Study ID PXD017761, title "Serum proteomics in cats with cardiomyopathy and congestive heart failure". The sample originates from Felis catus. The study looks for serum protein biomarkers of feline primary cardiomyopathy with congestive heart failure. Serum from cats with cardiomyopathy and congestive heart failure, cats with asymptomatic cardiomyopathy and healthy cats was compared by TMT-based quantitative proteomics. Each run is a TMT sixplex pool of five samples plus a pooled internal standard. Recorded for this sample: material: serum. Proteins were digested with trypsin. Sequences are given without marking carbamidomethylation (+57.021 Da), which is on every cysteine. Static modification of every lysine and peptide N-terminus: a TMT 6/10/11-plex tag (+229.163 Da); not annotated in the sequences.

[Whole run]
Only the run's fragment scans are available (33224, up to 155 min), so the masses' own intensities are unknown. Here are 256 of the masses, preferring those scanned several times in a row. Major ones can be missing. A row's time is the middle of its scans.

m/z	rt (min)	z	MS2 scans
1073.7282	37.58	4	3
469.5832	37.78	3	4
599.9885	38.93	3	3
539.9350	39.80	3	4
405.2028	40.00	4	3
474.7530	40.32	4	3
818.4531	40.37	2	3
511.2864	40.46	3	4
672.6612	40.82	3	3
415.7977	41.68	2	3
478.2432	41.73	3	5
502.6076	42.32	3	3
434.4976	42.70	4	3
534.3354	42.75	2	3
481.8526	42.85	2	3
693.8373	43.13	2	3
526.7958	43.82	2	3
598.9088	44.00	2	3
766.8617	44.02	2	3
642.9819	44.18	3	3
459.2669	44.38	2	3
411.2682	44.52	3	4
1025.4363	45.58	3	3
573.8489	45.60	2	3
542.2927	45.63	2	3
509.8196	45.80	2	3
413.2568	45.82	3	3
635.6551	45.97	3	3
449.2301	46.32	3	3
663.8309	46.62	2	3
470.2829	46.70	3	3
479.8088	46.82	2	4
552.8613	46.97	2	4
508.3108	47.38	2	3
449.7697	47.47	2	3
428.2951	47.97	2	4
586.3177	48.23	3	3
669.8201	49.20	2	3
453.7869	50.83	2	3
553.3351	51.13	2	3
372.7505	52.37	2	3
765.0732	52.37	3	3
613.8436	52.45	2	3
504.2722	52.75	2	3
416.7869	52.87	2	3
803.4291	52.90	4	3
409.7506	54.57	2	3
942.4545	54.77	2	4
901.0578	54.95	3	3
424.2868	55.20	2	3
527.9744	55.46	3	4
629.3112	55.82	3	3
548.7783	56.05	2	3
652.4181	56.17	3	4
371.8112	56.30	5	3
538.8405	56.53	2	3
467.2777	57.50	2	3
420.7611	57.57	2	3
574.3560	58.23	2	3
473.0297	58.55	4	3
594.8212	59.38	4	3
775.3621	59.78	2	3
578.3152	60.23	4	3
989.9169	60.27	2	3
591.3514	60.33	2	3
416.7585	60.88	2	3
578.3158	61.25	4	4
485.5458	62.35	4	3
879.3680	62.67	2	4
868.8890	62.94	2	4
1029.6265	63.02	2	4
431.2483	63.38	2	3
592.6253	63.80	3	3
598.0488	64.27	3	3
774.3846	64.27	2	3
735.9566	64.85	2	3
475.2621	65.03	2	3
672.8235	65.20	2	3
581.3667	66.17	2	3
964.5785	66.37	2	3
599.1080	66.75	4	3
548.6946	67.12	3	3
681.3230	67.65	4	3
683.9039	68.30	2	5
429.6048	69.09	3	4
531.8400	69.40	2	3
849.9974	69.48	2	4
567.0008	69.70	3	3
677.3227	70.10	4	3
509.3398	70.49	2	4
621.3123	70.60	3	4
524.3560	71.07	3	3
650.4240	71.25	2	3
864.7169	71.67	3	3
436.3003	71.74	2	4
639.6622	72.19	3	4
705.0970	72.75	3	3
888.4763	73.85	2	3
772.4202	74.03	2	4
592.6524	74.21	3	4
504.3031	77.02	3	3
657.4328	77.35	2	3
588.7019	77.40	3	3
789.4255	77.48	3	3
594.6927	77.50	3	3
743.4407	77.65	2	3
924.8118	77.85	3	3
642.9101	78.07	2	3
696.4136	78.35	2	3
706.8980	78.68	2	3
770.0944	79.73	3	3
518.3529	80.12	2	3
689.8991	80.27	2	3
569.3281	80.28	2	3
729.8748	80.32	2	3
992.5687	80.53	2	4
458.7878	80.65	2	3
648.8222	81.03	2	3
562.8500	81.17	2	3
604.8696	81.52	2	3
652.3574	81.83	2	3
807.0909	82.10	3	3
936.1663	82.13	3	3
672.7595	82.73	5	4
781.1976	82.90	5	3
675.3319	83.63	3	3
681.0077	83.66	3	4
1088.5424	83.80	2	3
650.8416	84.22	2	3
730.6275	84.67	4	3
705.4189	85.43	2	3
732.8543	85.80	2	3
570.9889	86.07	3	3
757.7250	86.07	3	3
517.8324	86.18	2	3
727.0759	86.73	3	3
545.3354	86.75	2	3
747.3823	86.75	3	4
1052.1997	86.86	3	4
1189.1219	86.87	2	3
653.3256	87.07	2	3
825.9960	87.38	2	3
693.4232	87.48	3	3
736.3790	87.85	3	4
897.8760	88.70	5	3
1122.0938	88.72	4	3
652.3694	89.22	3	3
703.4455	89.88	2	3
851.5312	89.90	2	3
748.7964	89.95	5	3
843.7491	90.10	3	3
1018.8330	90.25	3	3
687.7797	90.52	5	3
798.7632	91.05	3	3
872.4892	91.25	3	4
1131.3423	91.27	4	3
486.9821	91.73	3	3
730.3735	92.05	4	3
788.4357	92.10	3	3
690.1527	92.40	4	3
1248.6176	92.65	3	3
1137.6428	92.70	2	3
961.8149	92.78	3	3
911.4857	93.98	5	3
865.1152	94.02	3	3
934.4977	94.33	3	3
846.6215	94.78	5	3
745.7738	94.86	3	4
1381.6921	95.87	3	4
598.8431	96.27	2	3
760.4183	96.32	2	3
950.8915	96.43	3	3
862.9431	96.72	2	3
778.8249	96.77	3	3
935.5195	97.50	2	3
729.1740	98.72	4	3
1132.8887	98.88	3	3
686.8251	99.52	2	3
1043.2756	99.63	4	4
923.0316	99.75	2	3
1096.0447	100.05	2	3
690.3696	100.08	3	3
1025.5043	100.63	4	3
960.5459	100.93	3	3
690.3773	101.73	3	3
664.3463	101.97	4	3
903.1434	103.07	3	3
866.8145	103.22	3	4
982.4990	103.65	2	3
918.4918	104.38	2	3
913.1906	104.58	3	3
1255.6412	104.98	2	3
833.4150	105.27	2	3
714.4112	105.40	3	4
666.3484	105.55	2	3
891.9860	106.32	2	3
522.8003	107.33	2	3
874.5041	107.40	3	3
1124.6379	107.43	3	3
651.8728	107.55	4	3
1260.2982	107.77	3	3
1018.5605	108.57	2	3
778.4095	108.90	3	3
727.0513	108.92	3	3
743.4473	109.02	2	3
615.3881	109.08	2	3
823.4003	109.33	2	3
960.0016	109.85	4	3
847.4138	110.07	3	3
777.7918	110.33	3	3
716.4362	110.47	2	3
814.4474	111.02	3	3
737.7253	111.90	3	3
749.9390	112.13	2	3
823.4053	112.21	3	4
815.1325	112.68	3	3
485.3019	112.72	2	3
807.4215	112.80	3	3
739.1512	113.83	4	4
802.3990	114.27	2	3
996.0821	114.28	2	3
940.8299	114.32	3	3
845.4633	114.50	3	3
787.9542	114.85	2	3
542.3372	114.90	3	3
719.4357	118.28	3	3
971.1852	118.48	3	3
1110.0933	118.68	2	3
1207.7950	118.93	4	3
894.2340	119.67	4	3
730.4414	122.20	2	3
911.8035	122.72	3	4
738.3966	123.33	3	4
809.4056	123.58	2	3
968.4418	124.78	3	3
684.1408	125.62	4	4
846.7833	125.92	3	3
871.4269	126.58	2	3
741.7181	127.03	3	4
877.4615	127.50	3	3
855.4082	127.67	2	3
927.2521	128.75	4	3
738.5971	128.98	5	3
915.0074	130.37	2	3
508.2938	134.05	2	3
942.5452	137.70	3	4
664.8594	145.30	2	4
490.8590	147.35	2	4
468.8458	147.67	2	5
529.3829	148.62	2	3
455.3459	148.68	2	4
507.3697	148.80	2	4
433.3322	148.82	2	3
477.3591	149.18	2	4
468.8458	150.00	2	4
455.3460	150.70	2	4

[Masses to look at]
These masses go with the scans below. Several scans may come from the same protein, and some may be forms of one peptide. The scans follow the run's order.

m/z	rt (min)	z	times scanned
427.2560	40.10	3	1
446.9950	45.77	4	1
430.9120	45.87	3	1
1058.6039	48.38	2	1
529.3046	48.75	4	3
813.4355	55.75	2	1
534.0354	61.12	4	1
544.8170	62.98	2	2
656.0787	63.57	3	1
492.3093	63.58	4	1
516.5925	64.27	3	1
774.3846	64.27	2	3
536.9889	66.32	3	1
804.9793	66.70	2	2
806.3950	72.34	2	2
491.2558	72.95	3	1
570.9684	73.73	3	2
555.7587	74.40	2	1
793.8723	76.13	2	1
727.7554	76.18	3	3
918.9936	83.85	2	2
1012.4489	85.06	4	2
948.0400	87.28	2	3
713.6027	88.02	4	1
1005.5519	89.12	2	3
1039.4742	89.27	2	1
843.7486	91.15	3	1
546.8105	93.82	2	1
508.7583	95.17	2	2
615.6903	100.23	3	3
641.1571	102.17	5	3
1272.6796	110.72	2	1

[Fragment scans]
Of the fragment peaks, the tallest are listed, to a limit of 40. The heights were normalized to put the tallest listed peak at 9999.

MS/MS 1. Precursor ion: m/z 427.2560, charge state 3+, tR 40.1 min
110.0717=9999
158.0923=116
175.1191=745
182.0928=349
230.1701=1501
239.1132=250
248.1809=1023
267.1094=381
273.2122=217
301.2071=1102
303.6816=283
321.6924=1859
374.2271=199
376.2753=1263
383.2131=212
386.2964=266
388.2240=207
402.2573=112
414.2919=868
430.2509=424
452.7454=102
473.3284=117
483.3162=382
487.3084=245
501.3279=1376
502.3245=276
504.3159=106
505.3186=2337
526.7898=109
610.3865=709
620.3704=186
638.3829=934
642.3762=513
Ions assigned: 376.2753 y1 +K | 505.3186 y2 +E | 642.3762 y3 +H | 321.6924 y3++ | 301.2071 b1 +A | 414.2919 b2 +I | 501.3279 b3 +S | 638.3829 b4 +H | 388.2240 b5++ +H | 452.7454 b6++ +E | 487.3084 y2-H2O | 483.3162 b3-H2O | 620.3704 b4-H2O | 273.2122 a1 | 386.2964 a2 | 473.3284 a3 | 610.3865 a4 | 239.1132 int(HE-CO) | 267.1094 int(HE) | 110.0717 immonium H | 230.1701 whole tag
ID: AISHHEK
Match confidence: 0.99
Source protein: Serotransferrin (TF, A0ABI7XZV6)

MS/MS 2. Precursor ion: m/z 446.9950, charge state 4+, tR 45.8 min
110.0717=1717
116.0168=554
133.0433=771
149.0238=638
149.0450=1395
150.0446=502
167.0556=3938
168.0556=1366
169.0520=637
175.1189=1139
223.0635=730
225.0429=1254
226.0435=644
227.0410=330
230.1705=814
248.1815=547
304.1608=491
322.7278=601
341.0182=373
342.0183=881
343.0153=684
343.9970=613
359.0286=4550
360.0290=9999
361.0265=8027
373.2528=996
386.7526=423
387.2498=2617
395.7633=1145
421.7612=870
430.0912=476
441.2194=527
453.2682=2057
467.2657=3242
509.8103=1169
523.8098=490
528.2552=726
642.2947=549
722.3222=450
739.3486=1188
Ions assigned: 175.1189 y1 +R | 304.1608 y2 +E | 441.2194 y3 +H | 528.2552 y4 +S | 642.2947 y5 +N | 739.3486 y6 +P | 322.7278 b2++ +GK | 387.2498 b3++ +E | 467.2657 b4++ +C | 523.8098 b5++ +I | 722.3222 y6-NH3 | 110.0717 immonium H | 133.0433 immonium C(cam) | 230.1705 whole tag
ID: GKECIPNSHER
Match confidence: 0.99
Source protein: Serotransferrin (TF, A0ABI7XZV6)

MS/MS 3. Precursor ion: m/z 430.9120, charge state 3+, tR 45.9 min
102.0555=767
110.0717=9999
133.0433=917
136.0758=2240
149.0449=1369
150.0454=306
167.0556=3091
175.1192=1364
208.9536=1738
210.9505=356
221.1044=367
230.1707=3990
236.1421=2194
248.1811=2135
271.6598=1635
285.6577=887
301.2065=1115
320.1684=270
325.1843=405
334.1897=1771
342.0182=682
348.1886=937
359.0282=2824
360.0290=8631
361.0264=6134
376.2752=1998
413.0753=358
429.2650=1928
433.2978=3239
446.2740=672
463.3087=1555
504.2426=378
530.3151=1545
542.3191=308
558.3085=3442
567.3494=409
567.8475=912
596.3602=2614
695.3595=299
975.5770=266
Ions assigned: 376.2752 y1 +K | 433.2978 y2 +G | 596.3602 y3 +Y | 301.2065 b1 +A | 429.2650 b2 +Q | 558.3085 b3 +E | 695.3595 b4 +H | 348.1886 b4++ | 530.3151 a3 | 102.0555 immonium E | 110.0717 immonium H | 136.0758 immonium Y | 230.1707 whole tag
ID: AQEHYGK
Match confidence: 0.99
Source protein: Serotransferrin (TF, A0ABI7XZV6)

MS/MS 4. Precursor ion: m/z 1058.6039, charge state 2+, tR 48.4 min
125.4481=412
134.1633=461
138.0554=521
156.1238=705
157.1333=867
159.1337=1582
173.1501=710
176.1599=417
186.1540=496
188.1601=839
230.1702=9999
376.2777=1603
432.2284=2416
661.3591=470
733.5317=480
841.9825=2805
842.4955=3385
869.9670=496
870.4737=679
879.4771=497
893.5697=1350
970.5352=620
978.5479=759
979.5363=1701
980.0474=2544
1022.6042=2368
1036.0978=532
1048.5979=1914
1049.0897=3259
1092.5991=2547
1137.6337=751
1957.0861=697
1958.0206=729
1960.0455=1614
Ions assigned: 376.2777 y1 +K | 733.5317 y2 +K | 893.5697 y3 +C | 1022.6042 y4 +E | 1137.6337 y5 +D | 841.9825 y8++ +TSK | 432.2284 b2 +SD | 1092.5991 b6 | 869.9670 b9++ +ECK | 1048.5979 prec-H2O++ | 1049.0897 prec-NH3++ | 230.1702 whole tag | 870.4737 b9++ M+1
ID: SDTSKDECKK as its M+2 isotope
Match confidence: 0.99
Source protein: Serotransferrin (TF, A0ABI7XZV6)

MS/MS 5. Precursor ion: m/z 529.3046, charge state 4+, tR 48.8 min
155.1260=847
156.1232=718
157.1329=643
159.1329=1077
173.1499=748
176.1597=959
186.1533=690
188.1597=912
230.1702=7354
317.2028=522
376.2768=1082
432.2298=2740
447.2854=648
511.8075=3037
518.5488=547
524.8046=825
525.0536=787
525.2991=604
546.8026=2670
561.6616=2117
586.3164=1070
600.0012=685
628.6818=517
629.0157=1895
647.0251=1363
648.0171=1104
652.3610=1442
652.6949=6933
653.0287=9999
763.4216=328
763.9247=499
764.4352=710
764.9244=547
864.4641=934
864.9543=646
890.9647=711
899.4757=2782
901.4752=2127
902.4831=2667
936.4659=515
Ions assigned: 376.2768 y1 +K | 447.2854 y3++ +CK | 511.8075 y4++ +E | 561.6616 y8+++ | 600.0012 y9+++ +D | 317.2028 b1 +S | 432.2298 b2 +D | 546.8026 b6++ | 524.8046 prec-H2O++++ | 525.0536 prec-NH3++++ | 230.1702 whole tag
ID: SDTSKDECKK
Match confidence: 0.99
Source protein: Serotransferrin (TF, A0ABI7XZV6)

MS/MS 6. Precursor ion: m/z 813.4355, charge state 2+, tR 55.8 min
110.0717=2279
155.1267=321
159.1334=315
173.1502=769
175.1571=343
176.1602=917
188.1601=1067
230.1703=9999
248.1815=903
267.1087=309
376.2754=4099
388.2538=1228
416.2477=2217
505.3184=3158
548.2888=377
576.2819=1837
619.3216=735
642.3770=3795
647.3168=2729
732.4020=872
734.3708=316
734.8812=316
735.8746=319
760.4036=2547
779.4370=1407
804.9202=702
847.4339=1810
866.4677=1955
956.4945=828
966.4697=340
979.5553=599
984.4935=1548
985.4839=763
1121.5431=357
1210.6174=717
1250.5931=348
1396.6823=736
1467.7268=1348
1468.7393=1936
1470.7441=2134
Relative to scan 1, the neutral mass is about 346.11 Da heavier. The peaks in common include scan 1's y1, y2 and y3. Moved by the same mass: that scan's b1 to 647.3168 (b3 here), b2 to 760.4036 (b4 here), b3 to 847.4339 (b5 here), b4 to 984.4935 (b6 here).
Ions assigned: 376.2754 y1 +K | 505.3184 y2 +E | 642.3770 y3 +H | 779.4370 y4 +H | 866.4677 y5 +S | 979.5553 y6 +I | 1210.6174 y8 +CA | 416.2477 b1 +W | 576.2819 b2 +C | 647.3168 b3 +A | 760.4036 b4 +I | 847.4339 b5 +S | 984.4935 b6 +H | 1121.5431 b7 +H | 1250.5931 b8 +E | 388.2538 a1 | 548.2888 a2 | 619.3216 a3 | 732.4020 a4 | 956.4945 a6 | 804.9202 prec-NH3++ | 267.1087 int(HE) | 110.0717 immonium H | 230.1703 whole tag
ID: WCAISHHEK
Match confidence: 0.99
Source protein: Serotransferrin (TF, A0ABI7XZV6)

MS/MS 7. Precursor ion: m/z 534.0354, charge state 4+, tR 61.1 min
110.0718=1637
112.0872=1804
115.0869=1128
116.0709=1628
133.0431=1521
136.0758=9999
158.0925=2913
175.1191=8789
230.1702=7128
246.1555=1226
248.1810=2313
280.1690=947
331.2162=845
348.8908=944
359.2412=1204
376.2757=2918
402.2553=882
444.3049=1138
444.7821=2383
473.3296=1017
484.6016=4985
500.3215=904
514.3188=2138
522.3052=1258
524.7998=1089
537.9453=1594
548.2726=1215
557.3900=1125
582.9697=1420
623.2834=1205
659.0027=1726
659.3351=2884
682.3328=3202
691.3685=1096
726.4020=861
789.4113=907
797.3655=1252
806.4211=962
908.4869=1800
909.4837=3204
Ions assigned: 175.1191 y1 +R | 246.1555 y2 +A | 359.2412 y3 +L | 522.3052 y4 +Y | 682.3328 y5 +C | 797.3655 y6 +D | 623.2834 y9++ +RYE | 444.7821 b4++ | 348.8908 b5+++ +R | 726.4020 b8++ +YED | 484.6016 b8+++ | 806.4211 b9++ +C | 537.9453 b9+++ | 158.0925 y1-NH3 | 514.3188 b5-NH3++ | 112.0872 immonium R-NH3 | 133.0431 immonium C(cam) | 136.0758 immonium Y | 230.1702 whole tag
ID: KSVDRYEDCYLAR
Match confidence: 0.99
Source protein: Serotransferrin (TF, A0ABI7XZV6)

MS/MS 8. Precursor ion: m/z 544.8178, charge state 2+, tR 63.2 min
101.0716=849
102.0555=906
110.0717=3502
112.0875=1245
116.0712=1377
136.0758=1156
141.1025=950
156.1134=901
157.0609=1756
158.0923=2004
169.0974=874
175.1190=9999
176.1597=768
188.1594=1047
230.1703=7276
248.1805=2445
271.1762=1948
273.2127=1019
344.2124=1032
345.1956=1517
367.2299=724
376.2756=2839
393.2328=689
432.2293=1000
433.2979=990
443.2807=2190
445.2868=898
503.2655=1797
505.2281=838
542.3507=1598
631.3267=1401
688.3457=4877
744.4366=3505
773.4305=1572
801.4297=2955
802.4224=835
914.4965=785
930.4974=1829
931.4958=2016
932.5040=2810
Ions assigned: 175.1190 y1 +R | 744.4366 y7 | 345.1956 b1 +D | 432.2293 b2 +S | 503.2655 b3 +A | 631.3267 b4 +Q | 688.3457 b5 +G | 801.4297 b6 +L | 158.0923 y1-NH3 | 271.1762 y2-NH3 | 773.4305 a6 | 101.0716 immonium Q | 112.0875 immonium R-NH3 | 230.1703 whole tag
ID: DSAQGLLR
Match confidence: 0.99
Source protein: Serotransferrin (TF, A0ABI7XZV6)

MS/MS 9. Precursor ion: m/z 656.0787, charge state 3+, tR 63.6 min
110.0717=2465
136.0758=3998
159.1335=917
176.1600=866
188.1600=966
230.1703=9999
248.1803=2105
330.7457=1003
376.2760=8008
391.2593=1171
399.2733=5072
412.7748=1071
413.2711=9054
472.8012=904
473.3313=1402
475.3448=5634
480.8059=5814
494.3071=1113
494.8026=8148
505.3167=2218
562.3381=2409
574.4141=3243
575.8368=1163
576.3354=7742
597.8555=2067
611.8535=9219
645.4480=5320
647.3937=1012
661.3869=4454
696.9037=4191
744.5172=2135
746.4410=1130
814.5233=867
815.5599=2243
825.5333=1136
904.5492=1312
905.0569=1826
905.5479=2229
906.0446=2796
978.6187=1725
Ions assigned: 376.2760 y1 +K | 475.3448 y2 +V | 574.4141 y3 +V | 645.4480 y4 +A | 744.5172 y5 +V | 815.5599 y6 +A | 978.6187 y7 +Y | 825.5333 b3 +KTH | 413.2711 b3++ | 494.8026 b4++ +Y | 576.3354 b5++ +Y | 611.8535 b6++ +A | 661.3869 b7++ +V | 696.9037 b8++ +A | 746.4410 b9++ +V | 110.0717 immonium H | 136.0758 immonium Y | 230.1703 whole tag
ID: KTHYYAVAVVK
Match confidence: 0.99
Source protein: Serotransferrin (TF, A0ABI7XZV6)

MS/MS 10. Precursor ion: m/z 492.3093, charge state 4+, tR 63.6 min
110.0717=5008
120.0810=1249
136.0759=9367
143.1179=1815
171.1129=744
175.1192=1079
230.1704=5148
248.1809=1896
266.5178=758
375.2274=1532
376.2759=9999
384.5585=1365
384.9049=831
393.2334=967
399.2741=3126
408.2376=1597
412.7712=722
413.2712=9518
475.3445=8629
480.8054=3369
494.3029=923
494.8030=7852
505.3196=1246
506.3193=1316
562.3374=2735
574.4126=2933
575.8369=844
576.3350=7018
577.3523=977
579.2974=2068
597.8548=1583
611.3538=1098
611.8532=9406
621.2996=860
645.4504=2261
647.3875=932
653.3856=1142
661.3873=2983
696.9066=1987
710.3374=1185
Same neutral mass as scan 9, at another charge and at about the same time. Recurring here: scan 9's b5++, b6++, b7++, b8++, y1, y2, y3 and y4.
Ions assigned: 376.2759 y1 +K | 475.3445 y2 +V | 574.4126 y3 +V | 645.4504 y4 +A | 413.2712 b3++ +KTH | 494.8030 b4++ +Y | 576.3350 b5++ +Y | 384.5585 b5+++ | 611.8532 b6++ +A | 408.2376 b6+++ | 661.3873 b7++ +V | 696.9066 b8++ +A | 143.1179 int(AV-CO) | 171.1129 int(AV) | 110.0717 immonium H | 136.0759 immonium Y | 230.1704 whole tag
ID: KTHYYAVAVVK
Match confidence: 0.99
Source protein: Serotransferrin (TF, A0ABI7XZV6)

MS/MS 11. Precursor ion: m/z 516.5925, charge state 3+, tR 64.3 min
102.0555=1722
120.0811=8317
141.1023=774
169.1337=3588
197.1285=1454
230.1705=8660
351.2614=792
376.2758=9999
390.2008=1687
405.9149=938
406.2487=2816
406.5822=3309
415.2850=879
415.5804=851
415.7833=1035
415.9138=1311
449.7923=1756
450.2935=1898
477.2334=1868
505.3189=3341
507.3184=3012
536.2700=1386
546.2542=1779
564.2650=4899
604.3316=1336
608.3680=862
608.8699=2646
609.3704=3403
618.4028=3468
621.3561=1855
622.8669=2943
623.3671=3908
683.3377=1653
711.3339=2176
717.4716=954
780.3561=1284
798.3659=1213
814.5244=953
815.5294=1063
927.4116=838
Ions assigned: 376.2758 y1 +K | 507.3184 y2 +M | 621.3561 y3 +N | 536.2700 y7++ | 390.2008 b1 +C | 477.2334 b2 +S | 564.2650 b3 +S | 711.3339 b4 +F | 798.3659 b5 +S | 927.4116 b6 +E | 604.3316 y3-NH3 | 546.2542 b3-H2O | 780.3561 b5-H2O | 683.3377 a4 | 102.0555 immonium E | 120.0811 immonium F | 230.1705 whole tag
ID: CSSFSENMK
Match confidence: 0.99
Source protein: Serotransferrin (TF, A0ABI7XZV6)

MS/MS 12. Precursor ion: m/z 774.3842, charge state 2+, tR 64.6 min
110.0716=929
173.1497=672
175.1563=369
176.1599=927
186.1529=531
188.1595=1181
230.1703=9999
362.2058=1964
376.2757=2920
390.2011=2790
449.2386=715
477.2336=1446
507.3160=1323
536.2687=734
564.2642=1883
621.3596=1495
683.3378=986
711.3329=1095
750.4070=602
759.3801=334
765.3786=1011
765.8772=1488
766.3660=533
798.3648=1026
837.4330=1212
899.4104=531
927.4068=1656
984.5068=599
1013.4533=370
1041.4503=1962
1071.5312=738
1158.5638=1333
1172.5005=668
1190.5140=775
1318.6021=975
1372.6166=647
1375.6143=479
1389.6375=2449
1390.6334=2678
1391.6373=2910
Same neutral mass as scan 11, at another charge and at about the same time. Shared peaks include scan 11's b3, b4, b5, b6, y1, y2, y3 and y7++.
Ions assigned: 376.2757 y1 +K | 507.3160 y2 +M | 621.3596 y3 +N | 750.4070 y4 +E | 837.4330 y5 +S | 984.5068 y6 +F | 1071.5312 y7 +S | 536.2687 y7++ | 1158.5638 y8 +S | 390.2011 b1 +C | 477.2336 b2 +S | 564.2642 b3 +S | 711.3329 b4 +F | 798.3648 b5 +S | 927.4068 b6 +E | 1041.4503 b7 +N | 1172.5005 b8 +M | 362.2058 a1 | 449.2386 a2 | 683.3378 a4 | 899.4104 a6 | 1013.4533 a7 | 765.3786 prec-H2O++ | 765.8772 prec-NH3++ | 230.1703 whole tag
ID: CSSFSENMK
Match confidence: 0.99
Source protein: Serotransferrin (TF, A0ABI7XZV6)

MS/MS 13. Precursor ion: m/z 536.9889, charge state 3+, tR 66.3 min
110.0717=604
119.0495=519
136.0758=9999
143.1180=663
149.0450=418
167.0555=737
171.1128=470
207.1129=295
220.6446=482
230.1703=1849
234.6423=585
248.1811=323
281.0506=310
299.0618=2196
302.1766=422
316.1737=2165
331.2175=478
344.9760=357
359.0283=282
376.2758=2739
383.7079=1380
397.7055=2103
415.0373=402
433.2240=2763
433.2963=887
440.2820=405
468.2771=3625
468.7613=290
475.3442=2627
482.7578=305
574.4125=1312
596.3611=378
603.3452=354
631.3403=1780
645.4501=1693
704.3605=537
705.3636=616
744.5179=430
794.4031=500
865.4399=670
Relative to scan 10, this peptide measures about 357.26 Da lighter. Shared peaks include scan 10's y1, y2, y3 and y4. Moved by the same mass, divided by the ion's charge: scan 10's b3++ to 234.6423 (b2++ here), b4++ to 316.1737 (b3++ here), b5++ to 397.7055 (b4++ here), b6++ to 433.2240 (b5++ here), b7++ to 482.7578 (b6++ here).
Ions assigned: 376.2758 y1 +K | 475.3442 y2 +V | 574.4125 y3 +V | 645.4501 y4 +A | 744.5179 y5 +V | 331.2175 b1 +T | 468.2771 b2 +H | 234.6423 b2++ | 631.3403 b3 +Y | 316.1737 b3++ | 794.4031 b4 +Y | 397.7055 b4++ | 865.4399 b5 +A | 433.2240 b5++ | 482.7578 b6++ +V | 440.2820 a2 | 603.3452 a3 | 143.1180 int(AV-CO) | 171.1128 int(AV) | 110.0717 immonium H | 136.0758 immonium Y | 230.1703 whole tag
ID: THYYAVAVVK
Match confidence: 0.99
Source protein: Serotransferrin (TF, A0ABI7XZV6)

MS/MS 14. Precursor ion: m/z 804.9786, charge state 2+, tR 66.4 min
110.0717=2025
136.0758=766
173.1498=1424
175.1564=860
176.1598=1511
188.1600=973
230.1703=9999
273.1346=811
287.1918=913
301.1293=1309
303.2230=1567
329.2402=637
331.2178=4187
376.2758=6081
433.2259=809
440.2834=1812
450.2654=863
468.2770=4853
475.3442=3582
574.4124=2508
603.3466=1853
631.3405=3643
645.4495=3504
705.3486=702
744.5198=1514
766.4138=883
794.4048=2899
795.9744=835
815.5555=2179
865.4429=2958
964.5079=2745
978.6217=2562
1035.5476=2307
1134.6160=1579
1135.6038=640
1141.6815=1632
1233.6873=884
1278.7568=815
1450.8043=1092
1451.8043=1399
Same neutral mass as scan 13, at another charge and at about the same time. The peaks in common include scan 13's b4, b5, b5++, y1, y2, y3, y4 and y5.
Ions assigned: 376.2758 y1 +K | 475.3442 y2 +V | 574.4124 y3 +V | 645.4495 y4 +A | 744.5198 y5 +V | 815.5555 y6 +A | 978.6217 y7 +Y | 1141.6815 y8 +Y | 331.2178 b1 +T | 468.2770 b2 +H | 631.3405 b3 +Y | 794.4048 b4 +Y | 865.4429 b5 +A | 433.2259 b5++ | 964.5079 b6 +V | 1035.5476 b7 +A | 1134.6160 b8 +V | 1233.6873 b9 +V | 450.2654 b2-H2O | 303.2230 a1 | 440.2834 a2 | 603.3466 a3 | 766.4138 a4 | 795.9744 prec-H2O++ | 273.1346 int(HY-CO) | 301.1293 int(HY) | 110.0717 immonium H | 136.0758 immonium Y | 230.1703 whole tag
ID: THYYAVAVVK
Match confidence: 0.99
Source protein: Serotransferrin (TF, A0ABI7XZV6)

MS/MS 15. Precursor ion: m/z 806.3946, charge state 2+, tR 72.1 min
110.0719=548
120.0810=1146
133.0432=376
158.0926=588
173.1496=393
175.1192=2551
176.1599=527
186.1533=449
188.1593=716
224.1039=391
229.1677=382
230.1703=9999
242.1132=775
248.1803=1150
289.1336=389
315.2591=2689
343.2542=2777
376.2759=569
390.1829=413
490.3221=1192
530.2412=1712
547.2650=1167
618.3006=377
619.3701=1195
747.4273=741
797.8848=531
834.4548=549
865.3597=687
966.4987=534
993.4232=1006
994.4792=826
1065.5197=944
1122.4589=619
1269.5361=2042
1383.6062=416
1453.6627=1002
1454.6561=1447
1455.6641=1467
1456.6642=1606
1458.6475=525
Ions assigned: 175.1192 y1 +R | 547.2650 y5 | 618.3006 y6 +A | 865.3597 y8 +SC | 993.4232 y9 +Q | 1122.4589 y10 +E | 1269.5361 y11 +F | 343.2542 b1 +I | 490.3221 b2 +F | 619.3701 b3 +E | 747.4273 b4 +Q | 834.4548 b5 +S | 994.4792 b6 +C | 1065.5197 b7 +A | 158.0926 y1-NH3 | 289.1336 y2-NH3 | 530.2412 y5-NH3 | 315.2591 a1 | 797.8848 prec-NH3++ | 224.1039 int(PGS-H2O) | 242.1132 int(PGS) | 120.0810 immonium F | 133.0432 immonium C(cam) | 230.1703 whole tag
ID: IFEQSCAPGSMR
Match confidence: 0.99
Source protein: Serotransferrin (TF, A0ABI7XZV6)

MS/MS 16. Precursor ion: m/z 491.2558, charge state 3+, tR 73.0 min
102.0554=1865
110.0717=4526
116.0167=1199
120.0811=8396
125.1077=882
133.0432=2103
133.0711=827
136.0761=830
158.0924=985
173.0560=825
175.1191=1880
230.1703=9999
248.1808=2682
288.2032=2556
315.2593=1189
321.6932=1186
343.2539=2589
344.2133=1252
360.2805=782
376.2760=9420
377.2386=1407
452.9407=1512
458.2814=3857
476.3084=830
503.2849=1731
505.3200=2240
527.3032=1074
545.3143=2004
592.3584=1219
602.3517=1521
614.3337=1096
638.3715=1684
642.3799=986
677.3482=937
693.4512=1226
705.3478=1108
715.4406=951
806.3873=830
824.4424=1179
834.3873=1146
Ions assigned: 376.2760 y1 +K | 638.3715 y3 +FD | 343.2539 b1 +I | 458.2814 b2 +N(deam) | 545.3143 b3 +S | 705.3478 b4 +C | 834.3873 b5 +E | 527.3032 b3-H2O | 315.2593 a1 | 677.3482 a4 | 806.3873 a5 | 102.0554 immonium E | 120.0811 immonium F | 133.0432 immonium C(cam) | 230.1703 whole tag
ID: IN(deam)SCEFDK
Match confidence: 0.99
Source protein: Serotransferrin (TF, A0ABI7XZV6)

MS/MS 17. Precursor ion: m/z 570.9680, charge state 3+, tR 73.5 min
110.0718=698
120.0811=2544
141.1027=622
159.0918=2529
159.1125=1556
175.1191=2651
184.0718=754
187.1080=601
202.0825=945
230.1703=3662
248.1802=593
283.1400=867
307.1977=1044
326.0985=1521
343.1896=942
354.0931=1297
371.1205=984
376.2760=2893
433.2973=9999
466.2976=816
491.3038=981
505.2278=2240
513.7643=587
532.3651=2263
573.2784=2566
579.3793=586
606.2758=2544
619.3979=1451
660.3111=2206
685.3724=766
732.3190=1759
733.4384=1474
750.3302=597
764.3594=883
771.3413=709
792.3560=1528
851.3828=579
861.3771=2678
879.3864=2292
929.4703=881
Ions assigned: 376.2760 y1 +K | 433.2973 y2 +G | 532.3651 y3 +V | 619.3979 y4 +S | 733.4384 y5 +N | 505.2278 b2 +CD | 606.2758 b3 +T | 792.3560 b4 +W | 879.3864 b5 +S | 861.3771 b5-H2O | 764.3594 a4 | 159.1125 int(SV-CO) | 184.0718 int(NS-H2O) | 187.1080 int(SV) | 202.0825 int(NS) | 159.0918 immonium W | 230.1703 whole tag
ID: CDTWSVNSVGK
Match confidence: 0.99
Source protein: Serotransferrin (TF, A0ABI7XZV6)

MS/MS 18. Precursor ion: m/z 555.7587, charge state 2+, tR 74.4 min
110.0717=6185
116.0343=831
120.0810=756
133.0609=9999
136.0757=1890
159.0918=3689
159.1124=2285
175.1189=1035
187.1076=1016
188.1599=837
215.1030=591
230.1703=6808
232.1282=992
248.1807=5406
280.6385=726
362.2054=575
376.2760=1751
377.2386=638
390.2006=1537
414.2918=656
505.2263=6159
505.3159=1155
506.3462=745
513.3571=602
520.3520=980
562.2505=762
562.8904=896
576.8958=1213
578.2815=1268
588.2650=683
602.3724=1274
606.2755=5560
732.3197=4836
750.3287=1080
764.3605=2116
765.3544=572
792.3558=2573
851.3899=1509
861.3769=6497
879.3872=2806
Relative to scan 17, this peptide measures about 600.38 Da lighter. The peaks in common include that scan's b2, b3, b4 and b5. Shifted by that mass: that scan's y5 to 133.0609 (y1 here).
Ions assigned: 133.0609 y1 +N | 232.1282 y2 +V | 390.2006 b1 +C | 505.2263 b2 +D | 606.2755 b3 +T | 792.3558 b4 +W | 879.3872 b5 +S | 116.0343 y1-NH3 | 215.1030 y2-NH3 | 588.2650 b3-H2O | 861.3769 b5-H2O | 362.2054 a1 | 578.2815 a3 | 764.3605 a4 | 851.3899 a5 | 159.1124 int(SV-CO) | 187.1076 int(SV) | 159.0918 immonium W | 230.1703 whole tag
ID: CDTWSVN
Match confidence: 0.99
Source protein: Serotransferrin (TF, A0ABI7XZV6)

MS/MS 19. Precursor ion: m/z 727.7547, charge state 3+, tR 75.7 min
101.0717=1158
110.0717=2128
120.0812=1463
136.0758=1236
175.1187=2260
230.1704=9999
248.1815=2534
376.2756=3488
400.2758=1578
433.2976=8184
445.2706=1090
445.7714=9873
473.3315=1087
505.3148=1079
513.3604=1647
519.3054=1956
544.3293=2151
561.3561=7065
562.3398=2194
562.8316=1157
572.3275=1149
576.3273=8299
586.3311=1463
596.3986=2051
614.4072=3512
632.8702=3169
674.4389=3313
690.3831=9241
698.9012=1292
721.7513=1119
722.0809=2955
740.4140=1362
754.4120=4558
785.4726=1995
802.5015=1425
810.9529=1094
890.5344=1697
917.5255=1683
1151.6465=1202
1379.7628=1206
Ions assigned: 376.2756 y1 +K | 433.2976 y2 +G | 561.3561 y3 +Q | 674.4389 y4 +L | 802.5015 y5 +Q | 917.5255 y6 +D | 890.5344 b4 | 445.7714 b4++ | 519.3054 b5++ +F | 1151.6465 b6 +N | 576.3273 b6++ | 632.8702 b7++ +L | 1379.7628 b8 +D | 690.3831 b8++ | 754.4120 b9++ +Q | 810.9529 b10++ +L | 544.3293 y3-NH3 | 785.4726 y5-NH3 | 721.7513 prec-H2O+++ | 722.0809 prec-NH3+++ | 101.0717 immonium Q | 120.0812 immonium F | 230.1704 whole tag
ID: KTSDFNLDQLQGK
Match confidence: 0.99
Source protein: Serotransferrin (TF, A0ABI7XZV6)

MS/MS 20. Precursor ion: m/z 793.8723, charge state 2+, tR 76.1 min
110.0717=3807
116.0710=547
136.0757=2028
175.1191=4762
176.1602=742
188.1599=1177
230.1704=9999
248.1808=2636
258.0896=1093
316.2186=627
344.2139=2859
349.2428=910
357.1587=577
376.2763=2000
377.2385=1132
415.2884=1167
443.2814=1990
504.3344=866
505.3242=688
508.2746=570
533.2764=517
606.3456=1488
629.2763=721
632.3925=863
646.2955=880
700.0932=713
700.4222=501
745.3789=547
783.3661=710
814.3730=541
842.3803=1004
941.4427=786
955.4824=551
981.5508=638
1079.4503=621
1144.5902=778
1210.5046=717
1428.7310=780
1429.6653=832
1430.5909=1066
Ions assigned: 175.1191 y1 +R | 646.2955 y5 | 745.3789 y6 +V | 1079.4503 y9 +SSC | 1210.5046 y10 +M | 377.2385 b1 +F | 508.2746 b2 +M | 842.3803 b5 +SSC | 941.4427 b6 +V | 629.2763 y5-NH3 | 349.2428 a1 | 357.1587 int(CVP) | 230.1704 whole tag
ID: FMSSCVPCVDR
Match confidence: 0.99
Source protein: Serotransferrin (TF, A0ABI7XZV6)

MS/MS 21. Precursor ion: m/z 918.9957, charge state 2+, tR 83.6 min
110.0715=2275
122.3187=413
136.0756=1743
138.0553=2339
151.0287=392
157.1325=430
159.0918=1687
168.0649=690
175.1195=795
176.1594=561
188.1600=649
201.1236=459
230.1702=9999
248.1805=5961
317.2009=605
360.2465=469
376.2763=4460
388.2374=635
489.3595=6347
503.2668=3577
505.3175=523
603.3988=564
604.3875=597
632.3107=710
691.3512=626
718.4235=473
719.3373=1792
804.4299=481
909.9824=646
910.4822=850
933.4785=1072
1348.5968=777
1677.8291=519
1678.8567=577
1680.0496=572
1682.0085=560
Ions assigned: 376.2763 y1 +K | 489.3595 y2 +L | 604.3875 y3 +N(deam) | 718.4235 y4 +N | 317.2009 b1 +S | 388.2374 b2 +A | 503.2668 b3 +D | 632.3107 b4 +E | 719.3373 b5 +S | 933.4785 b7 +LT | 1348.5968 b10 +WNN(deam) | 360.2465 a2 | 909.9824 prec-H2O++ | 910.4822 prec-NH3++ | 201.1236 int(SL) | 159.0918 immonium W | 230.1702 whole tag
ID: SADESLTWNN(deam)LK
Match confidence: 0.85
Next best: SADESLTWN(deam)NLK (0.10)
Localization is not certain.
Source protein: Serotransferrin (TF, A0ABI7XZV6)

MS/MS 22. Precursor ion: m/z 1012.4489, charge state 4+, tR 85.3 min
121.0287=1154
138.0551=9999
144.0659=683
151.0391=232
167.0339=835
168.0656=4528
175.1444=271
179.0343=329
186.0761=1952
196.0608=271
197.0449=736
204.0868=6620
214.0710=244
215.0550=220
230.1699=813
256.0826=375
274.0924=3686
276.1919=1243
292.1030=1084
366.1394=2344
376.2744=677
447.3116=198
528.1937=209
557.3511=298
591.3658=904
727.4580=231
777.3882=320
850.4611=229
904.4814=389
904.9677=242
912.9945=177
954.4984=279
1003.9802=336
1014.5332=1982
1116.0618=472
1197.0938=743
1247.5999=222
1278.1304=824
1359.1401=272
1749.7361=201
Ions assigned: 376.2744 y1 +K | 447.3116 y2 +A | 591.3658 y4 +GS | 850.4611 y6 +CV | 138.0551 oxonium HexNAc fragment | 144.0659 oxonium HexNAc fragment | 168.0656 oxonium HexNAc-2H2O | 186.0761 oxonium HexNAc-H2O | 204.0868 oxonium HexNAc | 274.0924 oxonium NeuAc-H2O | 292.1030 oxonium NeuAc | 366.1394 oxonium HexHexNAc | 528.1937 oxonium Hex2HexNAc | 912.9945 Y0++ | 1014.5332 Y1++ | 1116.0618 Y2++ | 1197.0938 Y3++ | 1278.1304 Y4++ | 1359.1401 Y5++ | 230.1699 whole tag
ID: NSSLCALCVGSAK with an N-glycan of about 2222 Da, composition not settled
Match confidence: 0.90
Source protein: Serotransferrin (TF, A0ABI7XZV6)

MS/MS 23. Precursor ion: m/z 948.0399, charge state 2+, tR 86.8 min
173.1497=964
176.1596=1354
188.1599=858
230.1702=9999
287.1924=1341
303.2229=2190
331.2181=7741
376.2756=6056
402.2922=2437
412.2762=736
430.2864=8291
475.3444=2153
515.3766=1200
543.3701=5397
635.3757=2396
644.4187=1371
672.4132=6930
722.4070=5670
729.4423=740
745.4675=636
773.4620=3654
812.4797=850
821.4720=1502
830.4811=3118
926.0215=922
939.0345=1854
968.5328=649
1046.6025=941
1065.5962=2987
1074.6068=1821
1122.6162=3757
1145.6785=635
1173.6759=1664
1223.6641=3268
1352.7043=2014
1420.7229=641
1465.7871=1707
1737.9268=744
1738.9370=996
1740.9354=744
Ions assigned: 376.2756 y1 +K | 475.3444 y2 +V | 635.3757 y3 +C | 722.4070 y4 +S | 821.4720 y5 +V | 1065.5962 y7 +PF | 1122.6162 y8 +G | 1223.6641 y9 +T | 1352.7043 y10 +E | 1465.7871 y11 +L | 331.2181 b1 +T | 430.2864 b2 +V | 543.3701 b3 +L | 672.4132 b4 +E | 773.4620 b5 +T | 830.4811 b6 +G | 1074.6068 b8 +PF | 1173.6759 b9 +V | 1420.7229 b11 +SC | 412.2762 b2-H2O | 303.2229 a1 | 402.2922 a2 | 515.3766 a3 | 644.4187 a4 | 745.4675 a5 | 1046.6025 a8 | 1145.6785 a9 | 939.0345 prec-H2O++ | 230.1702 whole tag
ID: TVLETGPFVSCVK
Match confidence: 0.99
Source protein: Serotransferrin (TF, A0ABI7XZV6)

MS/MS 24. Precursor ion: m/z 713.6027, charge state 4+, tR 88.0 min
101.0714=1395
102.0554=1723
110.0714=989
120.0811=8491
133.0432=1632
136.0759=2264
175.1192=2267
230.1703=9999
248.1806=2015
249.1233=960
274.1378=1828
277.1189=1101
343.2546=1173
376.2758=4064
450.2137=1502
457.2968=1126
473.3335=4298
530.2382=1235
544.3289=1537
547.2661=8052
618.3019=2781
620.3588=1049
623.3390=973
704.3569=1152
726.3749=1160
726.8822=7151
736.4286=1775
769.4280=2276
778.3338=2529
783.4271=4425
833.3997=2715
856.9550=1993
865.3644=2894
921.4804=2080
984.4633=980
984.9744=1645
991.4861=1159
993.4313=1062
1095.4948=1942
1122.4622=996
Ions assigned: 175.1192 y1 +R | 450.2137 y4 +GSM | 343.2546 b1 +I | 457.2968 b2 +N | 544.3289 b3 +S | 704.3569 b4 +C | 833.3997 b5 +E | 1095.4948 b7 +FD | 726.8822 b8++ +K | 783.4271 b9++ +I | 856.9550 b10++ +F | 921.4804 b11++ +E | 620.3588 int(FDK) | 101.0714 immonium Q | 102.0554 immonium E | 120.0811 immonium F | 133.0432 immonium C(cam) | 230.1703 whole tag
ID: INSCEFDKIFEQSCAP(ox)GSMR as its M+1 isotope
Match confidence: 0.80
Next best: INSCEFDKIFEQSCAPGSM(ox)R as its M+1 isotope (0.10)
Localization is not certain.
Source protein: Serotransferrin (TF, A0ABI7XZV6)

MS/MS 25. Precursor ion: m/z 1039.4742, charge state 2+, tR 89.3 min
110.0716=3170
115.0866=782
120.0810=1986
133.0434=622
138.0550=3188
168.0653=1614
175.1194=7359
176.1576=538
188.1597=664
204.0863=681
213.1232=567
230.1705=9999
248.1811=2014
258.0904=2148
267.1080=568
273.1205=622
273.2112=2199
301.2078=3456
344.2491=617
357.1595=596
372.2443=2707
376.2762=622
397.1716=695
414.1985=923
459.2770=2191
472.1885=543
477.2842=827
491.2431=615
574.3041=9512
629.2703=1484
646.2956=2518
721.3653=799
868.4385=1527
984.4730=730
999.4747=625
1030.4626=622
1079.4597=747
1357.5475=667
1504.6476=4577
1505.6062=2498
Compared with scan 20, this peptide measures about 491.20 Da heavier. Shared peaks include scan 20's y1, y5 and y9. Shifted by that mass: scan 20's b1 to 868.4385 (b6 here), b2 to 999.4747 (b7 here).
Ions assigned: 175.1194 y1 +R | 646.2956 y5 | 1079.4597 y9 | 1357.5475 y11 +FM | 1504.6476 y12 +F | 301.2078 b1 +A | 372.2443 b2 +A | 459.2770 b3 +S | 574.3041 b4 +N(deam) | 721.3653 b5 +F | 868.4385 b6 +F | 999.4747 b7 +M | 273.1205 y2-NH3 | 629.2703 y5-NH3 | 273.2112 a1 | 344.2491 a2 | 1030.4626 prec-H2O++ | 258.0904 int(PC) | 357.1595 int(CVP) | 472.1885 int(PCVD) | 120.0810 immonium F | 133.0434 immonium C(cam) | 230.1705 whole tag
ID: AASN(deam)FFMSSCVPCVDR
Match confidence: 0.99
Source protein: Serotransferrin (TF, A0ABI7XZV6)

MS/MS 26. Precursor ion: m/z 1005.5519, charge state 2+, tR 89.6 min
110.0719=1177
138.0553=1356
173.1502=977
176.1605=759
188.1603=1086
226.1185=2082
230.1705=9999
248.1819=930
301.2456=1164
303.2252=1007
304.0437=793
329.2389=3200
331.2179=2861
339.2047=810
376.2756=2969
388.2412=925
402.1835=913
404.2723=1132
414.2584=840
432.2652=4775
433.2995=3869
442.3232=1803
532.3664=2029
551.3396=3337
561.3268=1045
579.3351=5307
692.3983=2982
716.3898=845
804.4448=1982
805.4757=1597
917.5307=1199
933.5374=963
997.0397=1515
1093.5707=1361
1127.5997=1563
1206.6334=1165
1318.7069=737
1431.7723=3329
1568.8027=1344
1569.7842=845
Ions assigned: 376.2756 y1 +K | 433.2995 y2 +G | 532.3664 y3 +V | 692.3983 y4 +C | 805.4757 y5 +L | 933.5374 y6 +Q | 1093.5707 y7 +C | 1431.7723 y10 +PQL | 716.3898 y10++ | 331.2179 b1 +T | 432.2652 b2 +T | 579.3351 b3 +F | 804.4448 b5 +PQ | 917.5307 b6 +L | 1318.7069 b9 +CQL | 414.2584 b2-H2O | 561.3268 b3-H2O | 303.2252 a1 | 404.2723 a2 | 551.3396 a3 | 997.0397 prec-NH3++ | 226.1185 int(PQ) | 339.2047 int(PQL) | 402.1835 int(QLC) | 230.1705 whole tag
ID: TTFPQLCQLCVGK
Match confidence: 0.99
Source protein: Serotransferrin (TF, A0ABI7XZV6)

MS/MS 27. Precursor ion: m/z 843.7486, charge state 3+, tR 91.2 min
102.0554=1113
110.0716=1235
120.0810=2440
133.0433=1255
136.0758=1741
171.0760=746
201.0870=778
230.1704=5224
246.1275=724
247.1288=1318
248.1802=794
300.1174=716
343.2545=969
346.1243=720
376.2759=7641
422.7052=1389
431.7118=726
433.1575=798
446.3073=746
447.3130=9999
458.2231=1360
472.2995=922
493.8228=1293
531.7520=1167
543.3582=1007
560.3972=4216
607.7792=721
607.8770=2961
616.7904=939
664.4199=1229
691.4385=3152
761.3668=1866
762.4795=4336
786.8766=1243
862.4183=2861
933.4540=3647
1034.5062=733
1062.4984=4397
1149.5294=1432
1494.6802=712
Ions assigned: 376.2759 y1 +K | 447.3130 y2 +A | 560.3972 y3 +I | 691.4385 y4 +M | 762.4795 y5 +A | 343.2545 b1 +I | 472.2995 b2 +E | 761.3668 b4 +CE | 862.4183 b5 +T | 933.4540 b6 +A | 1062.4984 b7 +E | 1149.5294 b8 +S | 1034.5062 a7 | 201.0870 int(AE) | 346.1243 int(TED) | 433.1575 int(STED) | 102.0554 immonium E | 133.0433 immonium C(cam) | 230.1704 whole tag
ID: IECETAESTEDCIAMIAK
Match confidence: 0.99
Source protein: Serotransferrin (TF, A0ABI7XZV6)

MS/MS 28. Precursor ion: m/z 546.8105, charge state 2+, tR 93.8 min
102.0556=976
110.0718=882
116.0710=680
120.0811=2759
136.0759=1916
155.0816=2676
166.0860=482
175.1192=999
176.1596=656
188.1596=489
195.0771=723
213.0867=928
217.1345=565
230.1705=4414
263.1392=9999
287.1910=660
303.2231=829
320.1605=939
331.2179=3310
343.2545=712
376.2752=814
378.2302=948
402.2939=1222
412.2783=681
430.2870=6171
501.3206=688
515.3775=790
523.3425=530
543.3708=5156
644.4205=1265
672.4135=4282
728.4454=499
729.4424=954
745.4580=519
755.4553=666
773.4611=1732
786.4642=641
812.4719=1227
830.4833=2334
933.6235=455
Compared with scan 23, the neutral mass is about 802.46 Da lighter. Shared peaks include scan 23's b1, b2, b3, b4, b5 and b6. Shifted by that mass: that scan's y7 to 263.1392 (y2 here), y8 to 320.1605 (y3 here).
Ions assigned: 166.0860 y1 +F | 263.1392 y2 +P | 320.1605 y3 +G | 331.2179 b1 +T | 430.2870 b2 +V | 543.3708 b3 +L | 672.4135 b4 +E | 773.4611 b5 +T | 830.4833 b6 +G | 412.2783 b2-H2O | 755.4553 b5-H2O | 812.4719 b6-H2O | 303.2231 a1 | 402.2939 a2 | 515.3775 a3 | 644.4205 a4 | 155.0816 int(GP) | 102.0556 immonium E | 120.0811 immonium F | 230.1705 whole tag
ID: TVLETGPF
Match confidence: 0.99
Source protein: Serotransferrin (TF, A0ABI7XZV6)

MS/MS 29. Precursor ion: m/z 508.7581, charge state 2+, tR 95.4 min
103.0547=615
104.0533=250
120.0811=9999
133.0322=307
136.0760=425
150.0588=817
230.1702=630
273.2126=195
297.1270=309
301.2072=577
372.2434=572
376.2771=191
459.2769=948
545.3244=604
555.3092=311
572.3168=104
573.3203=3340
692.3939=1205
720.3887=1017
Compared with scan 25, the neutral mass is about 1061.43 Da lighter. Recurring here: scan 25's b1, b2 and b3.
Ions assigned: 150.0588 y1 +M | 297.1270 y2 +F | 301.2072 b1 +A | 372.2434 b2 +A | 459.2769 b3 +S | 573.3203 b4 +N | 720.3887 b5 +F | 555.3092 b4-H2O | 273.2126 a1 | 545.3244 a4 | 692.3939 a5 | 104.0533 immonium M | 120.0811 immonium F | 230.1702 whole tag
ID: AASNFFM
Match confidence: 0.99
Source protein: Serotransferrin (TF, A0ABI7XZV6)

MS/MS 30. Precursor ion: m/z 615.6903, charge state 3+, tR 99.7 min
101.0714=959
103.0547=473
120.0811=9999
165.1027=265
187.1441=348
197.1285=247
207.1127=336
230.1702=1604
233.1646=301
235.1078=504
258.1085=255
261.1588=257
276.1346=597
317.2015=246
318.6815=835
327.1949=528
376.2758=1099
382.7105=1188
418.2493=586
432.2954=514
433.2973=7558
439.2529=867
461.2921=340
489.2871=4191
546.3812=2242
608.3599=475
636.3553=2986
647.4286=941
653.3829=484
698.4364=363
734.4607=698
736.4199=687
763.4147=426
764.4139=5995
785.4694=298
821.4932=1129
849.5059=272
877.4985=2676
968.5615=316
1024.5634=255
Ions assigned: 376.2758 y1 +K | 433.2973 y2 +G | 546.3812 y3 +L | 647.4286 y4 +T | 734.4607 y5 +S | 821.4932 y6 +S | 968.5615 y7 +F | 317.2015 b1 +S | 418.2493 b2 +T | 489.2871 b3 +A | 636.3553 b4 +F | 764.4139 b5 +Q | 877.4985 b6 +L | 1024.5634 b7 +F | 461.2921 a3 | 608.3599 a4 | 736.4199 a5 | 849.5059 a6 | 207.1127 int(FS-CO) | 233.1646 int(LF-CO) | 235.1078 int(FS) | 261.1588 int(LF) | 276.1346 int(FQ) | 101.0714 immonium Q | 120.0811 immonium F | 230.1702 whole tag
ID: STAFQLFSSTLGK
Match confidence: 0.99
Source protein: Serotransferrin (TF, A0ABI7XZV6)

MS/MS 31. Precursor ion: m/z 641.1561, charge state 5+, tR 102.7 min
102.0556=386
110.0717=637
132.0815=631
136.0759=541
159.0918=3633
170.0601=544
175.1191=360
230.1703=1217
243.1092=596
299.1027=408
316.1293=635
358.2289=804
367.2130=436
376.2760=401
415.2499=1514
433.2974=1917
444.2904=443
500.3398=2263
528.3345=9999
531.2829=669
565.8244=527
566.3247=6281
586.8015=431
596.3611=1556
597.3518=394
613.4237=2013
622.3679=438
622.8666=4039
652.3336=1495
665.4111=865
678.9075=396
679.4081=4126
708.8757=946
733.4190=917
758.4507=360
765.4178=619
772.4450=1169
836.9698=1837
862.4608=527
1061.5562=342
Against scan 3, this peptide measures about 1911.03 Da heavier. Recurring here: that scan's y1, y2 and y3.
Ions assigned: 376.2760 y1 +K | 433.2974 y2 +G | 596.3611 y3 +Y | 733.4190 y4 +H | 367.2130 y4++ | 862.4608 y5 +E | 1061.5562 y7 +AQ | 531.2829 y7++ | 652.3336 y9++ +NQ | 708.8757 y10++ +L | 765.4178 y11++ +L | 444.2904 b5++ | 566.3247 b7++ +ED | 622.8666 b8++ +L | 679.4081 b9++ +I | 772.4450 b10++ +W | 836.9698 b11++ +E | 586.8015 y8-NH3++ | 243.1092 int(NQ) | 316.1293 int(WE) | 102.0556 immonium E | 110.0717 immonium H | 136.0759 immonium Y | 159.0918 immonium W | 230.1703 whole tag
ID: SVGGKEDLIWELLNQAQEHYGK
Match confidence: 0.99
Source protein: Serotransferrin (TF, A0ABI7XZV6)

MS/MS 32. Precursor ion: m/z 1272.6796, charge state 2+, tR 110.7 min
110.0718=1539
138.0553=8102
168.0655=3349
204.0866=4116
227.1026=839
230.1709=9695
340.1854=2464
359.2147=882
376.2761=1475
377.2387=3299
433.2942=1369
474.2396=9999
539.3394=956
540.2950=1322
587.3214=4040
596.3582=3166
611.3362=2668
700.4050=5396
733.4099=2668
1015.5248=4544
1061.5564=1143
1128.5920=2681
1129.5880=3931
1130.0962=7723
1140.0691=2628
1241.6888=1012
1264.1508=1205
Compared with scan 31, the neutral mass is about 657.40 Da lighter. Recurring here: scan 31's y1, y2, y3, y4 and y7.
Ions assigned: 376.2761 y1 +K | 433.2942 y2 +G | 596.3582 y3 +Y | 733.4099 y4 +H | 1061.5564 y7 +AQE | 359.2147 b1 +E | 474.2396 b2 +D | 587.3214 b3 +L | 700.4050 b4 +I | 1015.5248 b6 +WE | 1128.5920 b7 +L | 1241.6888 b8 +L | 1264.1508 prec-NH3++ | 110.0718 immonium H | 230.1709 whole tag
ID: EDLIWELLNQAQEHYGK
Match confidence: 0.99
Source protein: Serotransferrin (TF, A0ABI7XZV6)

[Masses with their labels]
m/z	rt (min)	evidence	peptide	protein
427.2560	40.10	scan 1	AISHHEK	Serotransferrin (A0ABI7XZV6)
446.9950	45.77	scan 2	GKECIPNSHER	Serotransferrin (A0ABI7XZV6)
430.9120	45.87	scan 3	AQEHYGK	Serotransferrin (A0ABI7XZV6)
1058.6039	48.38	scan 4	SDTSKDECKK as its M+2 isotope	Serotransferrin (A0ABI7XZV6)
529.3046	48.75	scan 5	SDTSKDECKK	Serotransferrin (A0ABI7XZV6)
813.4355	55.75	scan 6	WCAISHHEK	Serotransferrin (A0ABI7XZV6)
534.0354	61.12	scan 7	KSVDRYEDCYLAR	Serotransferrin (A0ABI7XZV6)
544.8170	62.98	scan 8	DSAQGLLR	Serotransferrin (A0ABI7XZV6)
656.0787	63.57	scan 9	KTHYYAVAVVK	Serotransferrin (A0ABI7XZV6)
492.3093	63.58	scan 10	KTHYYAVAVVK	Serotransferrin (A0ABI7XZV6)
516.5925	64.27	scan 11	CSSFSENMK	Serotransferrin (A0ABI7XZV6)
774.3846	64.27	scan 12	CSSFSENMK	Serotransferrin (A0ABI7XZV6)
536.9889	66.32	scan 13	THYYAVAVVK	Serotransferrin (A0ABI7XZV6)
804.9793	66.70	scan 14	THYYAVAVVK	Serotransferrin (A0ABI7XZV6)
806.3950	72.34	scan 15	IFEQSCAPGSMR	Serotransferrin (A0ABI7XZV6)
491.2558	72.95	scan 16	IN(deam)SCEFDK	Serotransferrin (A0ABI7XZV6)
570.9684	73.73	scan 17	CDTWSVNSVGK	Serotransferrin (A0ABI7XZV6)
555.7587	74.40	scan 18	CDTWSVN	Serotransferrin (A0ABI7XZV6)
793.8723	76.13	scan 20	FMSSCVPCVDR	Serotransferrin (A0ABI7XZV6)
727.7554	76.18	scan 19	KTSDFNLDQLQGK	Serotransferrin (A0ABI7XZV6)
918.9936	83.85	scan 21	SADESLTWNN(deam)LK (site uncertain)	Serotransferrin (A0ABI7XZV6)
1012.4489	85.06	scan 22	NSSLCALCVGSAK, glycosylated (about 2222 Da of glycan, composition uncertain)	Serotransferrin (A0ABI7XZV6)
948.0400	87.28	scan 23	TVLETGPFVSCVK	Serotransferrin (A0ABI7XZV6)
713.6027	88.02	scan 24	INSCEFDKIFEQSCAP(ox)GSMR as its M+1 isotope (site uncertain)	Serotransferrin (A0ABI7XZV6)
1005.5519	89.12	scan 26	TTFPQLCQLCVGK	Serotransferrin (A0ABI7XZV6)
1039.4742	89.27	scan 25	AASN(deam)FFMSSCVPCVDR	Serotransferrin (A0ABI7XZV6)
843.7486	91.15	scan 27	IECETAESTEDCIAMIAK	Serotransferrin (A0ABI7XZV6)
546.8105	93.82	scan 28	TVLETGPF	Serotransferrin (A0ABI7XZV6)
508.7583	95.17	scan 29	AASNFFM	Serotransferrin (A0ABI7XZV6)
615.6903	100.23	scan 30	STAFQLFSSTLGK	Serotransferrin (A0ABI7XZV6)
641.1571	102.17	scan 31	SVGGKEDLIWELLNQAQEHYGK	Serotransferrin (A0ABI7XZV6)
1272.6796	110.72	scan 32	EDLIWELLNQAQEHYGK	Serotransferrin (A0ABI7XZV6)

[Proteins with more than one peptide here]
- Scans 1, 2, 3, 4, 5, 6, 7, 8, 9, 10, 11, 12, 13, 14, 15, 16, 17, 18, 19, 20, 21, 22, 23, 24, 25, 26, 27, 28, 29, 30, 31 and 32: 28 peptides of Serotransferrin (TF, A0ABI7XZV6). These scans cover residues 39-60, 111-134, 168-196, 257-269, 279-300, 303-315, 321-328, 356-365, 368-376, 379-407, 460-471, 497-529 and 532-542 of its 708 residues.